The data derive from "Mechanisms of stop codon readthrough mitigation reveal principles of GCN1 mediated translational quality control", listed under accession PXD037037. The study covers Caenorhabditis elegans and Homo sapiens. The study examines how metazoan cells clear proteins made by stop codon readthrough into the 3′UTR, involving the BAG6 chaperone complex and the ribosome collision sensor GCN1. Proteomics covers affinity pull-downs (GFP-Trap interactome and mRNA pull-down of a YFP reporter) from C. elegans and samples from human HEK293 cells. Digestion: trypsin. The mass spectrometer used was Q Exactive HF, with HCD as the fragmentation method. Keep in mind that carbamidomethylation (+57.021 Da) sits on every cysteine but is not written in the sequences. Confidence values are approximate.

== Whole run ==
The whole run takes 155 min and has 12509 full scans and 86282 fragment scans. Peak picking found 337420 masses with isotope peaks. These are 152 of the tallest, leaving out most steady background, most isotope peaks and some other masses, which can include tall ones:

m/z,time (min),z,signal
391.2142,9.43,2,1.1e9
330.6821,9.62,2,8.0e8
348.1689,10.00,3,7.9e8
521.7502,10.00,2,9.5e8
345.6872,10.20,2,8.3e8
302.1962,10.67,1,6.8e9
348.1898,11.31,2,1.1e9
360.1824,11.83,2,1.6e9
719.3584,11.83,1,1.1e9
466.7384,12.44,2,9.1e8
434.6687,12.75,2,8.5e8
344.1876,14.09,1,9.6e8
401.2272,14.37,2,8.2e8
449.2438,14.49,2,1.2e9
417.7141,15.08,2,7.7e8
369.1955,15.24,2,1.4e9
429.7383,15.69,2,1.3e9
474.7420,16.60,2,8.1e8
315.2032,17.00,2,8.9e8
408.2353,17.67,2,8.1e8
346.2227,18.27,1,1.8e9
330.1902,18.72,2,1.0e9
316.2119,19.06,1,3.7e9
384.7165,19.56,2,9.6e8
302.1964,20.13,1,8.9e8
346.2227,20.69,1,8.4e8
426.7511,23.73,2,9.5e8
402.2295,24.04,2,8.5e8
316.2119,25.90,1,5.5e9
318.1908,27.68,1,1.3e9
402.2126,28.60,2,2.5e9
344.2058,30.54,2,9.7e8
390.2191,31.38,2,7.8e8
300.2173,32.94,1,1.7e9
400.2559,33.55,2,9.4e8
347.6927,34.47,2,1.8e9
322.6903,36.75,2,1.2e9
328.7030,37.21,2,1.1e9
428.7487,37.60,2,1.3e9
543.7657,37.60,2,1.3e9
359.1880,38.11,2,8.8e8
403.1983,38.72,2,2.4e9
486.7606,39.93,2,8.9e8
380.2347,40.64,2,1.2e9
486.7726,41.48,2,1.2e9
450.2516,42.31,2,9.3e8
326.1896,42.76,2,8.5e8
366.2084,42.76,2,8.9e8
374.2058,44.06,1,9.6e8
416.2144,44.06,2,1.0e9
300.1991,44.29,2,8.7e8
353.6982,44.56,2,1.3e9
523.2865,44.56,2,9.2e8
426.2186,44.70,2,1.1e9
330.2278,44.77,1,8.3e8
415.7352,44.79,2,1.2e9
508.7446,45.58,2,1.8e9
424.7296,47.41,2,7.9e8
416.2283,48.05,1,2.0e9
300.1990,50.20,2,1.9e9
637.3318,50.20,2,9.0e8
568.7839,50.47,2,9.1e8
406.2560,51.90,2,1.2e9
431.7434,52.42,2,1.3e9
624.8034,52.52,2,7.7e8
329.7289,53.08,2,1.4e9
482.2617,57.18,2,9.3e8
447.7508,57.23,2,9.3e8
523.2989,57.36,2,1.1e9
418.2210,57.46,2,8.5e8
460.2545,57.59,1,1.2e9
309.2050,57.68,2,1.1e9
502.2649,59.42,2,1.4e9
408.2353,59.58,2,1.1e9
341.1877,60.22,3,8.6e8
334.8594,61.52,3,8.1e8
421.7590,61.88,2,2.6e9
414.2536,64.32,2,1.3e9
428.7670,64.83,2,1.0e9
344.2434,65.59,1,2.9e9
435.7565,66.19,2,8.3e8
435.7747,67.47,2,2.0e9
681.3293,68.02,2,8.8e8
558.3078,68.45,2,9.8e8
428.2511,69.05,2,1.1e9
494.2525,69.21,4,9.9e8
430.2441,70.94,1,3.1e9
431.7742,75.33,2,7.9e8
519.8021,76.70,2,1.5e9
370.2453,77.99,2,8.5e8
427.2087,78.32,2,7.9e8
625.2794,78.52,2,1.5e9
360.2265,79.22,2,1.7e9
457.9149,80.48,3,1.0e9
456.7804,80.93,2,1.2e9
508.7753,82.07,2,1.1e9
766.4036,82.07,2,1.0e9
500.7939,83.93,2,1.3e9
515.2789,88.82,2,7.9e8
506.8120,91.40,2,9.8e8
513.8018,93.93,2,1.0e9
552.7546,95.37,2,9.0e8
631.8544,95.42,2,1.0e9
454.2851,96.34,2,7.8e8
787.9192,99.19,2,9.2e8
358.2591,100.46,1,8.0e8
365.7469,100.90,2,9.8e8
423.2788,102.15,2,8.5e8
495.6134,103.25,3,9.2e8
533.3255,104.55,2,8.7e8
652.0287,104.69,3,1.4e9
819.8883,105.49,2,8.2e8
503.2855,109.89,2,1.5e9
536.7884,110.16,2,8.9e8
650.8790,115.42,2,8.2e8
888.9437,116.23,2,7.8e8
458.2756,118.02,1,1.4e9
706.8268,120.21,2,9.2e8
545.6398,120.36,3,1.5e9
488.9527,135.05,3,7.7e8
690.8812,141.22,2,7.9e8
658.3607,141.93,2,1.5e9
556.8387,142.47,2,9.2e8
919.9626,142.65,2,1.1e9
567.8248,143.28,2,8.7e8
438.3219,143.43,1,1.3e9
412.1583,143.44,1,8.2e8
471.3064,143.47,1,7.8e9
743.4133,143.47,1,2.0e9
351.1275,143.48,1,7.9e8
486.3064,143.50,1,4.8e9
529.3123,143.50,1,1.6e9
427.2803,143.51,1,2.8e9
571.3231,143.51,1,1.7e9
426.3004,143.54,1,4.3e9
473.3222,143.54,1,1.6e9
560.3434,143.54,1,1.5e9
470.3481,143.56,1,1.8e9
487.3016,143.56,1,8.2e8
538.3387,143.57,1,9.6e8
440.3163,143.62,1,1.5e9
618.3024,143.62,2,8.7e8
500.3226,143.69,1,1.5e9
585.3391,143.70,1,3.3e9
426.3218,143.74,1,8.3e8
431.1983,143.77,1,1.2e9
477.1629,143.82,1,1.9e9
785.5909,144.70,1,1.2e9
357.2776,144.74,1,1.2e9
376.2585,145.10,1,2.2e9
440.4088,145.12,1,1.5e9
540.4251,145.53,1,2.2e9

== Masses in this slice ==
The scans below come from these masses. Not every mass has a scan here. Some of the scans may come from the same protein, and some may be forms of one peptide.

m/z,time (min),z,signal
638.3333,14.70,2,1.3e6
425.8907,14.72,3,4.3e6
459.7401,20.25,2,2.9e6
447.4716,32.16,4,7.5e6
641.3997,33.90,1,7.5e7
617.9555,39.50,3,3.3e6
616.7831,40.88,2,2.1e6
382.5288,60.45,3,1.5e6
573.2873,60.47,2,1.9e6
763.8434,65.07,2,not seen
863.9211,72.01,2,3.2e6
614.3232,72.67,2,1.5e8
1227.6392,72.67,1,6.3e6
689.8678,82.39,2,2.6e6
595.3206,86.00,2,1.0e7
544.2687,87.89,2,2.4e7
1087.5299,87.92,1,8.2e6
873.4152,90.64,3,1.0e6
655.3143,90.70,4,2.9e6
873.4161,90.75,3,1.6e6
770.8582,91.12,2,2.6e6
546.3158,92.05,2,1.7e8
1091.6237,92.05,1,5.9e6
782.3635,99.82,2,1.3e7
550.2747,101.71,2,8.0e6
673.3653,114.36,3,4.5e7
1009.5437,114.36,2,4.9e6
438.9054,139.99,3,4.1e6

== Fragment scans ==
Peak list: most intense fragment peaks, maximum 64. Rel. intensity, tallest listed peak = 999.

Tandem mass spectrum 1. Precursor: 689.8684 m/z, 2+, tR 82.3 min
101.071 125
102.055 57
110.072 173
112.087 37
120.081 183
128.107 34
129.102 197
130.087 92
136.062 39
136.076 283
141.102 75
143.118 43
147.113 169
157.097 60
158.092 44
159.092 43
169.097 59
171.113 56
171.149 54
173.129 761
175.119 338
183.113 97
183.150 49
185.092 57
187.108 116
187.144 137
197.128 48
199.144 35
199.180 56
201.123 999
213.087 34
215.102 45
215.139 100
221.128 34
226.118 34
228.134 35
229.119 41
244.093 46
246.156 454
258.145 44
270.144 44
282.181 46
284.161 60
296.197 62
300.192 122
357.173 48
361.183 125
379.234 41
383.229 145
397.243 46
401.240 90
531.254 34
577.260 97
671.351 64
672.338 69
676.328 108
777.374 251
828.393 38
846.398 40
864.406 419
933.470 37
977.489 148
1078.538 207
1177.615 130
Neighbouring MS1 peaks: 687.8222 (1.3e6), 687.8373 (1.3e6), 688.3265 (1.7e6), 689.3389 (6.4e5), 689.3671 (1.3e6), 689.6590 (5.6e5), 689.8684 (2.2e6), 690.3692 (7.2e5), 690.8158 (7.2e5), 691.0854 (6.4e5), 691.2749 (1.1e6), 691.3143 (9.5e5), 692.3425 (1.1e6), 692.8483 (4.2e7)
Labelled peaks: none
Ranked matches: unassigned

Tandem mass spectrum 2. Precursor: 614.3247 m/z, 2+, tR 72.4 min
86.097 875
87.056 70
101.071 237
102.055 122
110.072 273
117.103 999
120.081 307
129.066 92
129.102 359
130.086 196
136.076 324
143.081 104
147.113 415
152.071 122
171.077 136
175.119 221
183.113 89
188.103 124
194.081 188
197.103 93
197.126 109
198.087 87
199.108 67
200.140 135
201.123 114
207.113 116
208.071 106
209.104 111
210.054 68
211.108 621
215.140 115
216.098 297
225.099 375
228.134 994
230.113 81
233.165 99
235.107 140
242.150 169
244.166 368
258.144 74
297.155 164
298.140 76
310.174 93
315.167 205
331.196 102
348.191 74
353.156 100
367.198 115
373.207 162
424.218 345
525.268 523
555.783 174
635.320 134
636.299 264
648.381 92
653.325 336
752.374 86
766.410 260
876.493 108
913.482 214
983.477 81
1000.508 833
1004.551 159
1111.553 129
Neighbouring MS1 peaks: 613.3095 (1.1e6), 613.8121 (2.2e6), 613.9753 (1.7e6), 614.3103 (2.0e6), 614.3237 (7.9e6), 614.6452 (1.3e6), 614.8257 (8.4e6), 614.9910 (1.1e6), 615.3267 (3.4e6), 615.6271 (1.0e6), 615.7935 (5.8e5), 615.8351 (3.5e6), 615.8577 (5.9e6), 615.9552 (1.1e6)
Labelled peaks: y1 +K (147.113) | y2 +Y (310.174) | y3 +G (367.198) | y4 +G (424.218) | y5 +T (525.268) | y6 +Q (653.325) | y7 +I (766.410) | y8 +F (913.482) | y9 +S (1000.508) | b2 +VQ (228.134) | b3 +S (315.167) | y1-H2O (129.102) | y1-NH3 (130.086) | y6-H2O (635.320) | y6-NH3 (636.299) | y9-NH3 (983.477) | y10-H2O++ (555.783) | b2-NH3 (211.108) | b3-H2O (297.155) | b3-NH3 (298.140) | a2 (200.140) | QS-CO internal (188.103) | QS-H2O internal (198.087) | SF-CO internal (207.113) | QS internal (216.098) | QT internal (230.113) | SF internal (235.107) | IQ internal (242.150) | SFI internal (348.191) | imm. L/I (86.097) | imm. Q (101.071) | imm. F (120.081) | imm. Y (136.076)
Ranked matches:
#1 VQSFIQTGGYK: 99%

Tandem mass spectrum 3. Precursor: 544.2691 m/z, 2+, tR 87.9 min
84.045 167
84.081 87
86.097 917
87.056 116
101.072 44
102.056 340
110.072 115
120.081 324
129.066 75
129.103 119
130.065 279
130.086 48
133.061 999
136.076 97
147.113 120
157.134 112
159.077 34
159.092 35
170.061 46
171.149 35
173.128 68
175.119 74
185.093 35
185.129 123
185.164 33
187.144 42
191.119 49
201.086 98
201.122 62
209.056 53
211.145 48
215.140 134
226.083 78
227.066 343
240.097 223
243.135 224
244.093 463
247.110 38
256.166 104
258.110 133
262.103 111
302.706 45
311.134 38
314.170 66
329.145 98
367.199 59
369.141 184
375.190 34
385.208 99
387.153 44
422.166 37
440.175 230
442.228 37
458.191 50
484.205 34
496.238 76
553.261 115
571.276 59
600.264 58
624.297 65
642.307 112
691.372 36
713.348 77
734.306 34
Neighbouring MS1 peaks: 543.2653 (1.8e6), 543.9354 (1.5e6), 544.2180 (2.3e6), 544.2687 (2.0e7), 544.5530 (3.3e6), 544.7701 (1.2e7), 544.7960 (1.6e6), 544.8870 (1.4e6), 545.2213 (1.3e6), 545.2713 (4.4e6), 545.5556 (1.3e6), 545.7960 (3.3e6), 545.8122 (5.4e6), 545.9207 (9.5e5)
Labelled peaks: y1 +N (133.061) | y2 +E (262.103) | y3 +L (375.190) | b2 +EQ (258.110) | b3 +E (387.153) | b4 +A (458.191) | b5 +L (571.276) | b6 +A (642.307) | b7 +A (713.348) | y2-H2O (244.093) | b2-H2O (240.097) | b3-H2O (369.141) | b4-H2O (440.175) | b5-H2O (553.261) | b6-H2O (624.297) | a1 (102.056) | AL-CO internal (157.134) | AL internal (185.129) | EA internal (201.086) | LE-CO internal (215.140) | LE internal (243.135) | ALA internal (256.166) | QEA-H2O internal (311.134) | EAL internal (314.170) | QEA internal (329.145) | EALA internal (385.208) | imm. E-H2O (84.045) | imm. L/I (86.097) | imm. N (87.056) | imm. Q (101.072)
Ranked matches:
#1 EQEALAALEN: 99%

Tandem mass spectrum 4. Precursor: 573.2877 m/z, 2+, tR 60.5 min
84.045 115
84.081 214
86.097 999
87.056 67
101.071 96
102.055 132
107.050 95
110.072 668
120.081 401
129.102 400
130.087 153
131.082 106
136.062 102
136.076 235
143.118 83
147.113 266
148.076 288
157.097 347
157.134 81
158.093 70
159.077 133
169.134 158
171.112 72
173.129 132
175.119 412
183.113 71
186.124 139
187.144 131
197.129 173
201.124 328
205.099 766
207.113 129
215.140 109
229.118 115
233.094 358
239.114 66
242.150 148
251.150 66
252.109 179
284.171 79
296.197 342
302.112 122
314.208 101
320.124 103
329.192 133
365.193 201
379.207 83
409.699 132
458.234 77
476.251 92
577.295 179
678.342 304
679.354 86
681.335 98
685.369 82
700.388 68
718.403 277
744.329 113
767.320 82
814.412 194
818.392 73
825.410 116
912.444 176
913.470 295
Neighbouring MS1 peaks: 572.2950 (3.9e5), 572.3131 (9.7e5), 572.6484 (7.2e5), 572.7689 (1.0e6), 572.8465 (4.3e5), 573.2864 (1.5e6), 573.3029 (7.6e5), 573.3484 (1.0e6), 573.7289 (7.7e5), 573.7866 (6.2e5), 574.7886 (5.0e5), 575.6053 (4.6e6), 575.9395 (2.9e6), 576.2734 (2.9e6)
Labelled peaks: y1 +R (175.119) | y3 +GP (329.192) | y4 +E (458.234) | y6 +NI (685.369) | y7 +E (814.412) | y8 +V (913.470) | b2 +TM (233.094) | y1-NH3 (158.093) | a2 (205.099) | imm. E-H2O (84.045) | imm. L/I (86.097) | imm. N (87.056) | imm. E (102.055)
Ranked matches:
#1 TMVENIEGPR: 98%

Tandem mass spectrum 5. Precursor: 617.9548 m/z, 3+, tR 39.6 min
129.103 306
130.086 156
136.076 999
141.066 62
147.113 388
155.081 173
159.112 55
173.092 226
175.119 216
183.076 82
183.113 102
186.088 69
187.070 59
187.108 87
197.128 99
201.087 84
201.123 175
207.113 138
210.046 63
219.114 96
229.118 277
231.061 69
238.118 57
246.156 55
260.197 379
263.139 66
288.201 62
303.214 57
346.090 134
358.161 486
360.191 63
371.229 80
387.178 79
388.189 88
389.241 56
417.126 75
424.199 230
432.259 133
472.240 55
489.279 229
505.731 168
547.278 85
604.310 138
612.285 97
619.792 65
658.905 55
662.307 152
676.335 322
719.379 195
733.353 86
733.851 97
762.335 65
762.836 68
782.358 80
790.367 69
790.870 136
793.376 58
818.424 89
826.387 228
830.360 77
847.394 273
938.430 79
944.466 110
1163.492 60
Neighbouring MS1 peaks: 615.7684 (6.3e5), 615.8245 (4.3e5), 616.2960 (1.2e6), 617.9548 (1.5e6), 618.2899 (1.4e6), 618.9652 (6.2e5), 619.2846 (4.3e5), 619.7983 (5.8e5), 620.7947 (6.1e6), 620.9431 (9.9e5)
Labelled peaks: y1 +K (147.113) | y4 +ARD (489.279) | y5 +D (604.310) | y6 +E (733.353) | y10++ (619.792) | y11++ +I (676.335) | y12++ +D (733.851) | y13++ +N (790.870) | y14++ +A (826.387) | b2 +EA (201.087) | y1-H2O (129.103) | y1-NH3 (130.086) | y13-NH3++ (782.358) | b2-H2O (183.076) | b9-H2O (938.430) | a2 (173.092) | prec-NH3+++ (612.285) | imm. Y (136.076)
Ranked matches:
#1 EAANDIRGEYEDARDK: 99%

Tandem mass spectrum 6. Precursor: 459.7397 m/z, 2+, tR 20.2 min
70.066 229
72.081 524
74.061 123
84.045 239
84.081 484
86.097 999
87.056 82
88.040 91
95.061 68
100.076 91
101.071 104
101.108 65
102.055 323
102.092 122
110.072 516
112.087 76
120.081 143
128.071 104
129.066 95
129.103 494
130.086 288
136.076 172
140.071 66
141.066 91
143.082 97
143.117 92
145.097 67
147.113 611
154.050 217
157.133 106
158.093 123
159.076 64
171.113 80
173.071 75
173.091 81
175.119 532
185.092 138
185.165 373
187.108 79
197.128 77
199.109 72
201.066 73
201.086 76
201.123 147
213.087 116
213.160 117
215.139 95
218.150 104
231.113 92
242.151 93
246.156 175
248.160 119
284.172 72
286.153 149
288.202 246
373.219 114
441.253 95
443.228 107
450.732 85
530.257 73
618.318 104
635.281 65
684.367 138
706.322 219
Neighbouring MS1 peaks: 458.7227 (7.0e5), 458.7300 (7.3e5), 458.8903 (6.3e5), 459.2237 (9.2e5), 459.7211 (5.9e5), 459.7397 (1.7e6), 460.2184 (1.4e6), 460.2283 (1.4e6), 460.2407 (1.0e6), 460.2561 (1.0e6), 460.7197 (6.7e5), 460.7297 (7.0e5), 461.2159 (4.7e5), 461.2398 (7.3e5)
Labelled peaks: y1 +K (147.113) | y6 (635.281) | y7 +A (706.322) | b2 +LV (213.160) | y1-H2O (129.103) | y1-NH3 (130.086) | a2 (185.165) | prec-H2O++ (450.732) | imm. P (70.066) | imm. V (72.081) | imm. K-NH3 (84.081) | imm. L/I (86.097) | imm. K (101.108)
Ranked matches:
#1 LVASCGPSK: 90%

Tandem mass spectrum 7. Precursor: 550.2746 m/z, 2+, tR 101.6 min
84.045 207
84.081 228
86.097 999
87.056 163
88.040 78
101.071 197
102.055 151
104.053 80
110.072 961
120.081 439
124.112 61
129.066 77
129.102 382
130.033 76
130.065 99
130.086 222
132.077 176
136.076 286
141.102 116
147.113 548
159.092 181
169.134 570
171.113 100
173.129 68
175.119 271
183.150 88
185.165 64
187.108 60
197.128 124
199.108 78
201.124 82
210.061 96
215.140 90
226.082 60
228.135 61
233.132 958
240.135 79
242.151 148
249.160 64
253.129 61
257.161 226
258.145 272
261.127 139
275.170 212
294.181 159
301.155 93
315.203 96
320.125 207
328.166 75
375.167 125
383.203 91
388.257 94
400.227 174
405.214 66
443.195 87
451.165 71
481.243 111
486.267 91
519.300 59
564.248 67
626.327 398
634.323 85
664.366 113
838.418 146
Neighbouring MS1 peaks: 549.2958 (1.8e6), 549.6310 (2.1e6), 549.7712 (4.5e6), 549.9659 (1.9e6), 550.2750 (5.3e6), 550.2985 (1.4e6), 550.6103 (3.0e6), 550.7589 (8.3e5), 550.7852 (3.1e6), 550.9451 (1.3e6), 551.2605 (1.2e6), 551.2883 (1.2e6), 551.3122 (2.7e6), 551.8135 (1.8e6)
Labelled peaks: y1 +K (147.113) | y2 +Q (275.170) | y3 +I (388.257) | y4 +M (519.300) | y5 +D (634.323) | y7 +GF (838.418) | b2 +M[Oxidation]I (261.127) | y1-H2O (129.102) | y1-NH3 (130.086) | y2-H2O (257.161) | y2-NH3 (258.145) | b2-CH4SO (197.128) | a2 (233.132) | GFD internal (320.125) | GFDM internal (451.165) | imm. Q-NH3 (84.045) | imm. K-NH3 (84.081) | imm. L/I (86.097) | imm. D (88.040) | imm. Q (101.071) | imm. M (104.053) | imm. F (120.081)
Ranked matches:
#1 M[Oxidation]IGFDMIQK selected as M+1: 99%

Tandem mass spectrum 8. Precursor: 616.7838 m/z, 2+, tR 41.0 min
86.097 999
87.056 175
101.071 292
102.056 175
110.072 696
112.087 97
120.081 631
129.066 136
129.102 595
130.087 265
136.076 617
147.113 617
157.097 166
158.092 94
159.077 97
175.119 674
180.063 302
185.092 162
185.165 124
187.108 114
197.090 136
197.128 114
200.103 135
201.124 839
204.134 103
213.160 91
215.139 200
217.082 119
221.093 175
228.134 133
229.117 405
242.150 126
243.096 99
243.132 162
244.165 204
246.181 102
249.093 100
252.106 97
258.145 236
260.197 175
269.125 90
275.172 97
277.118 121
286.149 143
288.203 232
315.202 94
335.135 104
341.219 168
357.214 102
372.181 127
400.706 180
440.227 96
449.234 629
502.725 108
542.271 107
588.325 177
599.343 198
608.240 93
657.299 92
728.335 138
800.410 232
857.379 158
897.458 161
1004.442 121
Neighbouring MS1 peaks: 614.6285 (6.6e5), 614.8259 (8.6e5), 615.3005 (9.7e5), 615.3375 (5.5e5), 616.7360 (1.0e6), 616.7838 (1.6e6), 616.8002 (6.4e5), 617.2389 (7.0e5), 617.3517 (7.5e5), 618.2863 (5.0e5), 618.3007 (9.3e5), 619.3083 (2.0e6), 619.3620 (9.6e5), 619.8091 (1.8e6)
Labelled peaks: y1 +K (147.113) | y2 +G (204.134) | y5 +HNS (542.271) | y6 +D (657.299) | y7 +A (728.335) | y8 +E (857.379) | y9 +F (1004.442) | y9++ (502.725) | b2 +DL (229.117) | y1-H2O (129.102) | y1-NH3 (130.087) | y2-NH3 (187.108) | a2 (201.124) | imm. L/I (86.097) | imm. N (87.056) | imm. E (102.056) | imm. H (110.072) | imm. F (120.081)
Ranked matches:
#1 DLFEADHNSGK: 99%

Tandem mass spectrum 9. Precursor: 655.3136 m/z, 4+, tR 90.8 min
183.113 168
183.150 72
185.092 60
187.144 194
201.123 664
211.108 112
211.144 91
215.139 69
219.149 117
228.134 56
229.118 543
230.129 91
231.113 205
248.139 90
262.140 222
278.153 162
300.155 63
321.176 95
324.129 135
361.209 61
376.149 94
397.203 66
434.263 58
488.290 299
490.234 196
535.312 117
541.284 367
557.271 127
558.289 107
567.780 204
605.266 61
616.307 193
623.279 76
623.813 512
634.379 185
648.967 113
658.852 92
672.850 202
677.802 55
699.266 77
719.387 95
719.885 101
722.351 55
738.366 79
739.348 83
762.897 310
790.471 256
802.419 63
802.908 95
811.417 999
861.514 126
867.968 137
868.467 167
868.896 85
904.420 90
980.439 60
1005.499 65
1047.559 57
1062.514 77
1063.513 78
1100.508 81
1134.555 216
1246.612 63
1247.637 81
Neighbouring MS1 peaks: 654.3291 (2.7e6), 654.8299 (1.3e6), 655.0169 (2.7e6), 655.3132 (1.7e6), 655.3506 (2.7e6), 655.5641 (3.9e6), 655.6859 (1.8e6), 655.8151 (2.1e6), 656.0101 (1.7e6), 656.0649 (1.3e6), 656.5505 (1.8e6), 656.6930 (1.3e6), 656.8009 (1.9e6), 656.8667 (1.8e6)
Labelled peaks: y2 +DK (262.140) | y3 +V (361.209) | y10 (1246.612) | y10++ (623.813) | y14++ (868.896) | y15++ +A (904.420) | y16+++ +H (648.967) | b7 (811.417) | b5-H2O (557.271) | b7-H2O++ (397.203) | b9-NH3 (980.439) | b9-H2O++ (490.234) | b12-H2O++ (677.802) | a2 (248.139) | VEA internal (300.155) | HAD internal (324.129) | DPY internal (376.149) | PNREQN internal (739.348)
Ranked matches:
#1 QFVEAVHADPYDPNREQNFVDK: 90%

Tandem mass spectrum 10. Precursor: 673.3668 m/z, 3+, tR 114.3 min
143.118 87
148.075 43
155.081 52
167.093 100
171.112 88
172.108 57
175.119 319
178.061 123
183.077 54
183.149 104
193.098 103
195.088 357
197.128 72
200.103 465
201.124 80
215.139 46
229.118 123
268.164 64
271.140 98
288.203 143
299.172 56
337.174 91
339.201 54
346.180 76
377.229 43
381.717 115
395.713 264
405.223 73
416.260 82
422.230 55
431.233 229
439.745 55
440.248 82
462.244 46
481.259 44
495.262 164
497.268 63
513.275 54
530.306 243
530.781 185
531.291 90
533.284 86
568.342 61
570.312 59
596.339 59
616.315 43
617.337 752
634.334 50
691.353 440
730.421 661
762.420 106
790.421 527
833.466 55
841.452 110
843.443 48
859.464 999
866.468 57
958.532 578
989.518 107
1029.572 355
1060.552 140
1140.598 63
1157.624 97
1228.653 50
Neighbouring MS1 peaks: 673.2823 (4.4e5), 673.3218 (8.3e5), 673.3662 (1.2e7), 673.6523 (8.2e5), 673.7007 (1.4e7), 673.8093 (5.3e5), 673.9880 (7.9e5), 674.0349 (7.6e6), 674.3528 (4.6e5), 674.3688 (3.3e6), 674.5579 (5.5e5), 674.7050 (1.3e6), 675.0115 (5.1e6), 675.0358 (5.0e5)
Labelled peaks: y1 +R (175.119) | y2 +L (288.203) | y3 +Q (416.260) | y4 +N (530.306) | y5 +S (617.337) | y6 +L (730.421) | y7 +E (859.464) | y8 +V (958.532) | y9 +A (1029.572) | y10 +Q (1157.624) | b2 +GH (195.088) | b4 +PI (405.223) | b5 +G (462.244) | b6 +A (533.284) | b7 +T (634.334) | b8 +G (691.353) | b8++ (346.180) | b9 +V (790.421) | b9++ (395.713) | b10++ +A (431.233) | b11 +Q (989.518) | b11++ (495.262) | b12 +A (1060.552) | b12++ (530.781) | y4-NH3 (513.275) | y7-H2O (841.452) | y10-NH3 (1140.598) | y10-H2O++ (570.312) | b7-H2O (616.315) | b8-H2O++ (337.174) | b10-H2O (843.443) | b10-H2O++ (422.230) | a2 (167.093) | a4 (377.229) | IG-CO internal (143.118) | IG internal (171.112) | AQ-CO internal (172.108) | AQ internal (200.103) | LS internal (201.124) | VE internal (229.118) | PIG internal (268.164) | AQA internal (271.140) | VAQ internal (299.172) | PIGA internal (339.201) | PIGAT internal (440.248)
Ranked matches:
#1 GHPIGATGVAQAVELSNQLR: 99%

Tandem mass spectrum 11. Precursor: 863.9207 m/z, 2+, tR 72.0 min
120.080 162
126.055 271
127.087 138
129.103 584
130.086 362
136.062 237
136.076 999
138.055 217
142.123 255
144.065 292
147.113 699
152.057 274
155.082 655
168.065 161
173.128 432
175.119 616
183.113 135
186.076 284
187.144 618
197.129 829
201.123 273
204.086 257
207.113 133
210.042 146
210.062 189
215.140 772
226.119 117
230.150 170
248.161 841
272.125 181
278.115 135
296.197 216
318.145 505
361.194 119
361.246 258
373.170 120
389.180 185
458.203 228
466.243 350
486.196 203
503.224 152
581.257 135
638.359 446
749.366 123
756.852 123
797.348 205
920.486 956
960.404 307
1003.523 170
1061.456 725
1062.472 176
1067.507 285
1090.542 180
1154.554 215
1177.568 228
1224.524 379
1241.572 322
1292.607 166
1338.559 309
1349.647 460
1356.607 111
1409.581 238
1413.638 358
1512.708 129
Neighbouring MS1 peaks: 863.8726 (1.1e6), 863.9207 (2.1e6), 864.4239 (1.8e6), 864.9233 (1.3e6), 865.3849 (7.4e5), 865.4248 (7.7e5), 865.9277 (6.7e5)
Labelled peaks: y1 +K (147.113) | y2 +T (248.161) | y3 +I (361.246) | y6 +GGY (638.359) | y9 +GPQ (920.486) | y10 +M[Oxidation] (1067.507) | y11 +S (1154.554) | y12 +S (1241.572) | y13 +D (1356.607) | y14 +G (1413.638) | y15 +V (1512.708) | y15++ (756.852) | b2 +IT (215.140) | y1-H2O (129.103) | y1-NH3 (130.086) | y2-H2O (230.150) | y10-CH4SO (1003.523) | y13-CH4SO (1292.607) | b2-H2O (197.129) | b3-H2O (296.197) | a2 (187.144) | GP-CO internal (127.087) | GP internal (155.082) | TV-CO internal (173.128) | TV-H2O internal (183.113) | TV internal (201.123) | PQ internal (226.119) | VGD internal (272.125) | GGY internal (278.115) | TVGD internal (373.170) | PQGGY internal (503.224) | imm. Y (136.076)
Ranked matches:
#1 ITVGDSSM[Oxidation]GPQGGYITK: 99%

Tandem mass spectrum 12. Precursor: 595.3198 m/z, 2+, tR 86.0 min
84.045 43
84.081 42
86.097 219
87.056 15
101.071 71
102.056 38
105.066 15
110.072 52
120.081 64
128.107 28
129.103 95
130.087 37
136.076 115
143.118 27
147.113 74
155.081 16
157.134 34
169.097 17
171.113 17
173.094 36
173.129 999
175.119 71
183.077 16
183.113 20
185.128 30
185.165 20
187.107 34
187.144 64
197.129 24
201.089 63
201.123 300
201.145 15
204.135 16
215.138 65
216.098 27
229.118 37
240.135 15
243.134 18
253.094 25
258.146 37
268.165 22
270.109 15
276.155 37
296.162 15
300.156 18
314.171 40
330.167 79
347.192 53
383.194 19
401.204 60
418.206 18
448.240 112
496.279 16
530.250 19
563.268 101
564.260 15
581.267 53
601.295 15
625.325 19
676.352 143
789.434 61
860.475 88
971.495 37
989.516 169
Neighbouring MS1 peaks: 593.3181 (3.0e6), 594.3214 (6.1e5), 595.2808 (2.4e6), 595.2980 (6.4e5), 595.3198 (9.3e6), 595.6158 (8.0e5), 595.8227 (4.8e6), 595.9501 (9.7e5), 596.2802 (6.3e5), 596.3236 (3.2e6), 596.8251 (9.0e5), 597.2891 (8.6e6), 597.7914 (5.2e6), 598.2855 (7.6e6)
Labelled peaks: y1 +K (147.113) | y2 +E (276.155) | y3 +A (347.192) | y4 +T (448.240) | y5 +D (563.268) | y6 +L (676.352) | y7 +I (789.434) | y8 +A (860.475) | y9 +E (989.516) | b2 +TV (201.123) | b3 +E (330.167) | b4 +A (401.204) | y1-H2O (129.103) | y1-NH3 (130.087) | y2-H2O (258.146) | b2-H2O (183.113) | b4-H2O (383.194) | b5-H2O (496.279) | a2 (173.129) | TA-H2O internal (155.081) | AI-CO internal (157.134) | TA internal (173.094) | AI internal (185.128) | VE internal (229.118) | EAI-H2O internal (296.162) | VEA internal (300.156) | EAI internal (314.171) | imm. E-H2O (84.045) | imm. K-NH3 (84.081) | imm. L/I (86.097) | imm. E (102.056)
Ranked matches:
#1 TVEAILDTAEK: 99%

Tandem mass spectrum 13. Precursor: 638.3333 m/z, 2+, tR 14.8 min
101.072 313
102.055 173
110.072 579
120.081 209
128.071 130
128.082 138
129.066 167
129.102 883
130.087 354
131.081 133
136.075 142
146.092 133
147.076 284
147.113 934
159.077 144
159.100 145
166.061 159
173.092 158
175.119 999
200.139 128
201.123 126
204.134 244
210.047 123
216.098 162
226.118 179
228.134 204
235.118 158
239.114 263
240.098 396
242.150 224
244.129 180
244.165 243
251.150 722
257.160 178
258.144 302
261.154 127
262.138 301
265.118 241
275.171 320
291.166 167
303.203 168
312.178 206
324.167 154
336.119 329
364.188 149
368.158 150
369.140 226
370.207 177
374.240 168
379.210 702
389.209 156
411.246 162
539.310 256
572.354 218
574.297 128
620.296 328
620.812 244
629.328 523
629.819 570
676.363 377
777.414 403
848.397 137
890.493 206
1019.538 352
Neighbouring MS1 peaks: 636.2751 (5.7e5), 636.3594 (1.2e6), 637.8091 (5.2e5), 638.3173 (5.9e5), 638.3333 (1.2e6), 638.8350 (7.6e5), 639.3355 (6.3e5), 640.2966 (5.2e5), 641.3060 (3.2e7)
Labelled peaks: y1 +R (175.119) | y2 +H (312.178) | y3 +V (411.246) | y5 +HQ (676.363) | y6 +T (777.414) | y6++ (389.209) | y7 +L (890.493) | y8 +E (1019.538) | y9++ +Q (574.297) | b2-H2O (239.114) | b2-NH3 (240.098) | b3-H2O (368.158) | b3-NH3 (369.140) | b7-NH3 (848.397) | a1 (101.072) | prec-H2O++ (629.328) | prec-NH3++ (629.819) | imm. E (102.055) | imm. H (110.072)
Ranked matches:
#1 QQELTHQVHR: 99%

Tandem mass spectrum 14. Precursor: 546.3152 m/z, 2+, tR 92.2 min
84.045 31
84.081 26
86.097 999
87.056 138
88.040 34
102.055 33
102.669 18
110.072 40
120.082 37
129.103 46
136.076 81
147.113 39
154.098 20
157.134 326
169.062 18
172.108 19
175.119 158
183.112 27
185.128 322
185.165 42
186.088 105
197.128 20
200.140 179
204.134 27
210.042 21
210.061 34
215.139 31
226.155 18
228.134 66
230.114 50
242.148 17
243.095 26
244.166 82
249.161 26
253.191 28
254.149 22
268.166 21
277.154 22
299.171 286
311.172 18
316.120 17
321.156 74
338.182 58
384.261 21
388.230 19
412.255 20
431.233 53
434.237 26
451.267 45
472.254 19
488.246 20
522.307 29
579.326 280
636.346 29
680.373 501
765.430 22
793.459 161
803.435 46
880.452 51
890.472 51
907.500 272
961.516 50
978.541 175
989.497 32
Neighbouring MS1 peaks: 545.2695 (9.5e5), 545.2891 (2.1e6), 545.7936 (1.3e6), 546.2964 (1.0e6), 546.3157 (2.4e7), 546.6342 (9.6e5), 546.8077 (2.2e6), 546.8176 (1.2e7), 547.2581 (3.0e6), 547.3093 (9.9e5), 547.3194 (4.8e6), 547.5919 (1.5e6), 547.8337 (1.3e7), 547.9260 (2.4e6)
Labelled peaks: y1 +R (175.119) | y2 +Y (338.182) | y3 +L (451.267) | y4 +A (522.307) | y5 +G (579.326) | y6 +T (680.373) | y7 +L (793.459) | y8 +N (907.500) | y9 +A (978.541) | b2 +IA (185.128) | b3 +N (299.171) | b4 +L (412.255) | y2-NH3 (321.156) | y3-NH3 (434.237) | y7-H2O++ (388.230) | y8-NH3 (890.472) | y9-NH3 (961.516) | a2 (157.134) | a4 (384.261) | AN internal (186.088) | LT-H2O internal (197.128) | NL-CO internal (200.140) | LT internal (215.139) | NL internal (228.134) | TGA internal (230.114) | GAL internal (242.148) | LY-CO internal (249.161) | LY internal (277.154) | imm. L/I (86.097) | imm. N (87.056) | imm. Y (136.076)
Ranked matches:
#1 IANLTGALYR: 99%

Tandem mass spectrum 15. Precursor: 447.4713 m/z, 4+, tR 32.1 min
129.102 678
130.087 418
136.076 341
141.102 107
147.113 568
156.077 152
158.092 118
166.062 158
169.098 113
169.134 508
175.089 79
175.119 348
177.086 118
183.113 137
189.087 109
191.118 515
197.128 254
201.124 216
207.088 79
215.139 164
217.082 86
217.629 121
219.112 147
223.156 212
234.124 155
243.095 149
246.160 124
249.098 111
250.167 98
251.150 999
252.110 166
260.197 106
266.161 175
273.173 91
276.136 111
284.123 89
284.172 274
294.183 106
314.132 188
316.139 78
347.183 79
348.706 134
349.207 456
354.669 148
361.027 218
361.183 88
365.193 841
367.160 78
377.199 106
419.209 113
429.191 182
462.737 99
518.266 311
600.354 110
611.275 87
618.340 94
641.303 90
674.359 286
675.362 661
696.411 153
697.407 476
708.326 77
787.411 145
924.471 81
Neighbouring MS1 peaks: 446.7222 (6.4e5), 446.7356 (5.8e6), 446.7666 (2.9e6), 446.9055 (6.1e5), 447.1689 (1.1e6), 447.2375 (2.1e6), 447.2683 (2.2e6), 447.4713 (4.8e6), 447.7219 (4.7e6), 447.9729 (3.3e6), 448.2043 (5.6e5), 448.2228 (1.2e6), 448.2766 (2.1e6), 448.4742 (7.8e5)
Labelled peaks: y1 +K (147.113) | y2 +H (284.172) | y6 (787.411) | y7 +H (924.471) | y7++ (462.737) | b2 +LH (251.150) | b3 +N (365.193) | y1-H2O (129.102) | y1-NH3 (130.087) | y2-H2O (266.161) | b3-H2O (347.183) | a2 (223.156)
Ranked matches:
#1 LHNPGSEQHFENIHK: 90%

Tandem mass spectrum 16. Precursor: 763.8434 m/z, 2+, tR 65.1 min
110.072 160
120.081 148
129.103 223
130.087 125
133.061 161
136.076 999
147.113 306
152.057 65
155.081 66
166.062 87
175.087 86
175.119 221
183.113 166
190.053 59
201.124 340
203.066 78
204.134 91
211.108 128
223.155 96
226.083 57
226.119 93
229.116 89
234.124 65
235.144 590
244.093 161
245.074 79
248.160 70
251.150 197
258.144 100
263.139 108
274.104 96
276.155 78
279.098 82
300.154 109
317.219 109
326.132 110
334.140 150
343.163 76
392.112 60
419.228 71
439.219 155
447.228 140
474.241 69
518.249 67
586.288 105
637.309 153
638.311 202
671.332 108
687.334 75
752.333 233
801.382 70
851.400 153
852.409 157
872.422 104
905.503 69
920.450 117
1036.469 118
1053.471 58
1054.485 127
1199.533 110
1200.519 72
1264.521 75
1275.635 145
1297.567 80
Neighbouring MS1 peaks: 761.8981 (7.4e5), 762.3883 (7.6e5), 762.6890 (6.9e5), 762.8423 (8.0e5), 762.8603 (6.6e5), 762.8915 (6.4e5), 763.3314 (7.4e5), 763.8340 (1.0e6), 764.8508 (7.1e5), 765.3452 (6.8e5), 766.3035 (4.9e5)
Labelled peaks: y1 +K (147.113) | y2 +T (248.160) | y9 (920.450) | b2 +SD (203.066) | b3 +A (274.104) | y1-H2O (129.103) | y1-NH3 (130.087) | imm. F (120.081)
Ranked matches:
#1 SDAFDAPQGTAMSTK: 90%

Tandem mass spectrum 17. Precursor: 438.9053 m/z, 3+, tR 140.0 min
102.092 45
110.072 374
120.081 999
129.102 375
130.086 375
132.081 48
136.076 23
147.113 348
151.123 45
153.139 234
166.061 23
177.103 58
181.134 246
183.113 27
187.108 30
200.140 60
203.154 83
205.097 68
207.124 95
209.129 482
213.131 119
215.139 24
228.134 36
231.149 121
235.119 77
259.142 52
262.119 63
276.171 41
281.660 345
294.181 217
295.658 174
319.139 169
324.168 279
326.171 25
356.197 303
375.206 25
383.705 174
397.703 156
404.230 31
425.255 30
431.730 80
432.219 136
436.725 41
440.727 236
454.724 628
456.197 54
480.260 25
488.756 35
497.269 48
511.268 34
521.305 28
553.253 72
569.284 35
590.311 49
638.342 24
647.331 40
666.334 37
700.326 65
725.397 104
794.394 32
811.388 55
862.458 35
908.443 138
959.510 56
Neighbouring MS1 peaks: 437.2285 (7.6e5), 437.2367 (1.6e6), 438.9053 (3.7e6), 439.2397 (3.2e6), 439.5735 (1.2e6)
Labelled peaks: none
Ranked matches: unassigned

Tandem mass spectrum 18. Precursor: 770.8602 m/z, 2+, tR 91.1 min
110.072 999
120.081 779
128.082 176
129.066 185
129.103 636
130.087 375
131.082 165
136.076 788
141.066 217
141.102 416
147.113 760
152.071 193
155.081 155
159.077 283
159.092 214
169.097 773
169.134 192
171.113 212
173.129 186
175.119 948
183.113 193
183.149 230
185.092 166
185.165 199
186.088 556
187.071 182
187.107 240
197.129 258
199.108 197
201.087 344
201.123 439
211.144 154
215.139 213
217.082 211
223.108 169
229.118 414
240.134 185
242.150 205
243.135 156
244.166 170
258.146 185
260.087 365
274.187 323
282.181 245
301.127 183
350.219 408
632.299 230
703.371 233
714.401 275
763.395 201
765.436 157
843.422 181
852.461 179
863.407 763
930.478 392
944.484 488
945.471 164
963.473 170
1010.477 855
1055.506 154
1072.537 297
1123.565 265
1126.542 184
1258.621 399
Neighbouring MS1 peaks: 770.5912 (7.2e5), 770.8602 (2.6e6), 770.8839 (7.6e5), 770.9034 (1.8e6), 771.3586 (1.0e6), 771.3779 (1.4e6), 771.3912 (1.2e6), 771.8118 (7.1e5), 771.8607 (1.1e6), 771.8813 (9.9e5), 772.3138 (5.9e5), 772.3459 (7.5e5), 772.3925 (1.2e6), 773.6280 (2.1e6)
Labelled peaks: y1 +R (175.119) | y2 +V (274.187) | y6 (703.371) | y7 +C (863.407) | y8 +F (1010.477) | y9 +L (1123.565) | b2 +AS (159.077) | b2-H2O (141.066) | a2 (131.082) | SGD internal (260.087) | imm. F (120.081)
Ranked matches:
#1 ASSGDLFCNSVEVR: 99%

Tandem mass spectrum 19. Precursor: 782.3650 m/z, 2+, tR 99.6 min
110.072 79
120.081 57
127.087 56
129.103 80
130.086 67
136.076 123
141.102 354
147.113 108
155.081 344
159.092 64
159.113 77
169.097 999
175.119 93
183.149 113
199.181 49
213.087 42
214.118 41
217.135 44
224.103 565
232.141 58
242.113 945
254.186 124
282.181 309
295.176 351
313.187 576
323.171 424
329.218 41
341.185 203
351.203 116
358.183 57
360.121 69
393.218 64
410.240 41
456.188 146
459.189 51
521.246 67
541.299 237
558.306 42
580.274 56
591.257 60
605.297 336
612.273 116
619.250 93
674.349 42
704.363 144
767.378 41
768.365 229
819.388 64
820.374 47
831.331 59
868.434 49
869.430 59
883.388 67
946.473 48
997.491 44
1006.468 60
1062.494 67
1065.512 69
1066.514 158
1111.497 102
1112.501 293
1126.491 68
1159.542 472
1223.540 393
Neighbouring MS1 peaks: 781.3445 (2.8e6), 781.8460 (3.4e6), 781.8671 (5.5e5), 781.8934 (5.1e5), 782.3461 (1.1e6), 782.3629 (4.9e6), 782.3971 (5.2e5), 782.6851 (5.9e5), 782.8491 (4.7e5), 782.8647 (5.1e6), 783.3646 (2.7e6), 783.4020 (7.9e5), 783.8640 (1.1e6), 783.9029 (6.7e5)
Labelled peaks: y1 +K (147.113) | y3 +M[Oxidation]V (393.218) | y5 +PD (605.297) | y6 +Y (768.365) | y7 +D (883.388) | y9 +GW (1126.491) | y10 +P (1223.540) | y10++ (612.273) | b2 +PG (155.081) | b3 +S (242.113) | b4 +V (341.185) | y1-H2O (129.103) | y1-NH3 (130.086) | y3-CH4SO (329.218) | y5-CH4SO (541.299) | y6-CH4SO (704.363) | y7-CH4SO (819.388) | y9-CH4SO (1062.494) | y10-CH4SO (1159.542) | y10-CH4SO++ (580.274) | b3-H2O (224.103) | b4-H2O (323.171) | a2 (127.087) | a3 (214.118) | a4 (313.187) | PD internal (213.087) | PDM[Oxidation] internal (360.121) | PGWD internal (456.188) | PDM[Oxidation]V internal (459.189) | PGWDY internal (619.250) | imm. Y (136.076) | imm. W (159.092)
Ranked matches:
#1 PGSVPGWDYPDM[Oxidation]VK: 98%

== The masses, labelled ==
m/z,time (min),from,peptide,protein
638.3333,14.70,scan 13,QQELTHQVHR,deb-1
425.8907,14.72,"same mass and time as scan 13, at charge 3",QQELTHQVHR,deb-1
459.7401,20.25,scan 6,LVASCGPSK,deb-1
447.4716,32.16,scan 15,LHNPGSEQHFENIHK,deb-1
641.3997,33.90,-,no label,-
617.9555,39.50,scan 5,EAANDIRGEYEDARDK,tac-1
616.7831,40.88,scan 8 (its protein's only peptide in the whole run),DLFEADHNSGK,dbr-1 (rests on one peptide)
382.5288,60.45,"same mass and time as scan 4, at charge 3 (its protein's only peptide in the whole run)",TMVENIEGPR,C49F5.3 (rests on one peptide)
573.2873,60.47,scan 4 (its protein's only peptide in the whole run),TMVENIEGPR,C49F5.3 (rests on one peptide)
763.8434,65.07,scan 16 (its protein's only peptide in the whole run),SDAFDAPQGTAMSTK,mlt-3 (rests on one peptide)
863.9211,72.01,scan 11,ITVGDSSM[Oxidation]GPQGGYITK,ric-4
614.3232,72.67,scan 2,VQSFIQTGGYK,asg-2
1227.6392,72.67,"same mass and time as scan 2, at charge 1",VQSFIQTGGYK,asg-2
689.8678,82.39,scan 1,no label,-
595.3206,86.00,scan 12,TVEAILDTAEK,deb-1
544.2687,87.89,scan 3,EQEALAALEN,asg-2
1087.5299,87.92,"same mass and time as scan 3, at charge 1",EQEALAALEN,asg-2
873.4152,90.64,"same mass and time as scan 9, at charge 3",QFVEAVHADPYDPNREQNFVDK,deb-1
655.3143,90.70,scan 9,QFVEAVHADPYDPNREQNFVDK,deb-1
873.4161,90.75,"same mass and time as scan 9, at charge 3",QFVEAVHADPYDPNREQNFVDK,deb-1
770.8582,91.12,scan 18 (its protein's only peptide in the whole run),ASSGDLFCNSVEVR,grl-21 (rests on one peptide)
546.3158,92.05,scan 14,IANLTGALYR,asg-2
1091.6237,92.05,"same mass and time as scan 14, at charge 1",IANLTGALYR,asg-2
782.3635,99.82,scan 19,PGSVPGWDYPDM[Oxidation]VK,daf-22
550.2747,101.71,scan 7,M[Oxidation]IGFDMIQK selected as M+1,daf-22
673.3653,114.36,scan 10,GHPIGATGVAQAVELSNQLR,daf-22
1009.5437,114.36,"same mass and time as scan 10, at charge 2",GHPIGATGVAQAVELSNQLR,daf-22
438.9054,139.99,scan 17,no label,-

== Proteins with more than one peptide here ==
- Scans 2, 3 and 14: 3 peptides of Probable ATP synthase subunit g 2, mitochondrial (asg-2, Q18803). These scans cover residues 12-21, 60-70 and 122-131 of its 131 residues.
- Scans 6, 9, 12, 13 and 15: 5 peptides of Vinculin (deb-1, P19826). These scans cover residues 258-267, 584-605, 622-630, 634-644 and 660-674 of its 1090 residues.
- Scans 7, 10 and 19: 3 peptides of Non-specific lipid-transfer protein-like 2 (daf-22, G5EDP2). These scans cover residues 21-34, 272-280 and 351-370 of its 412 residues.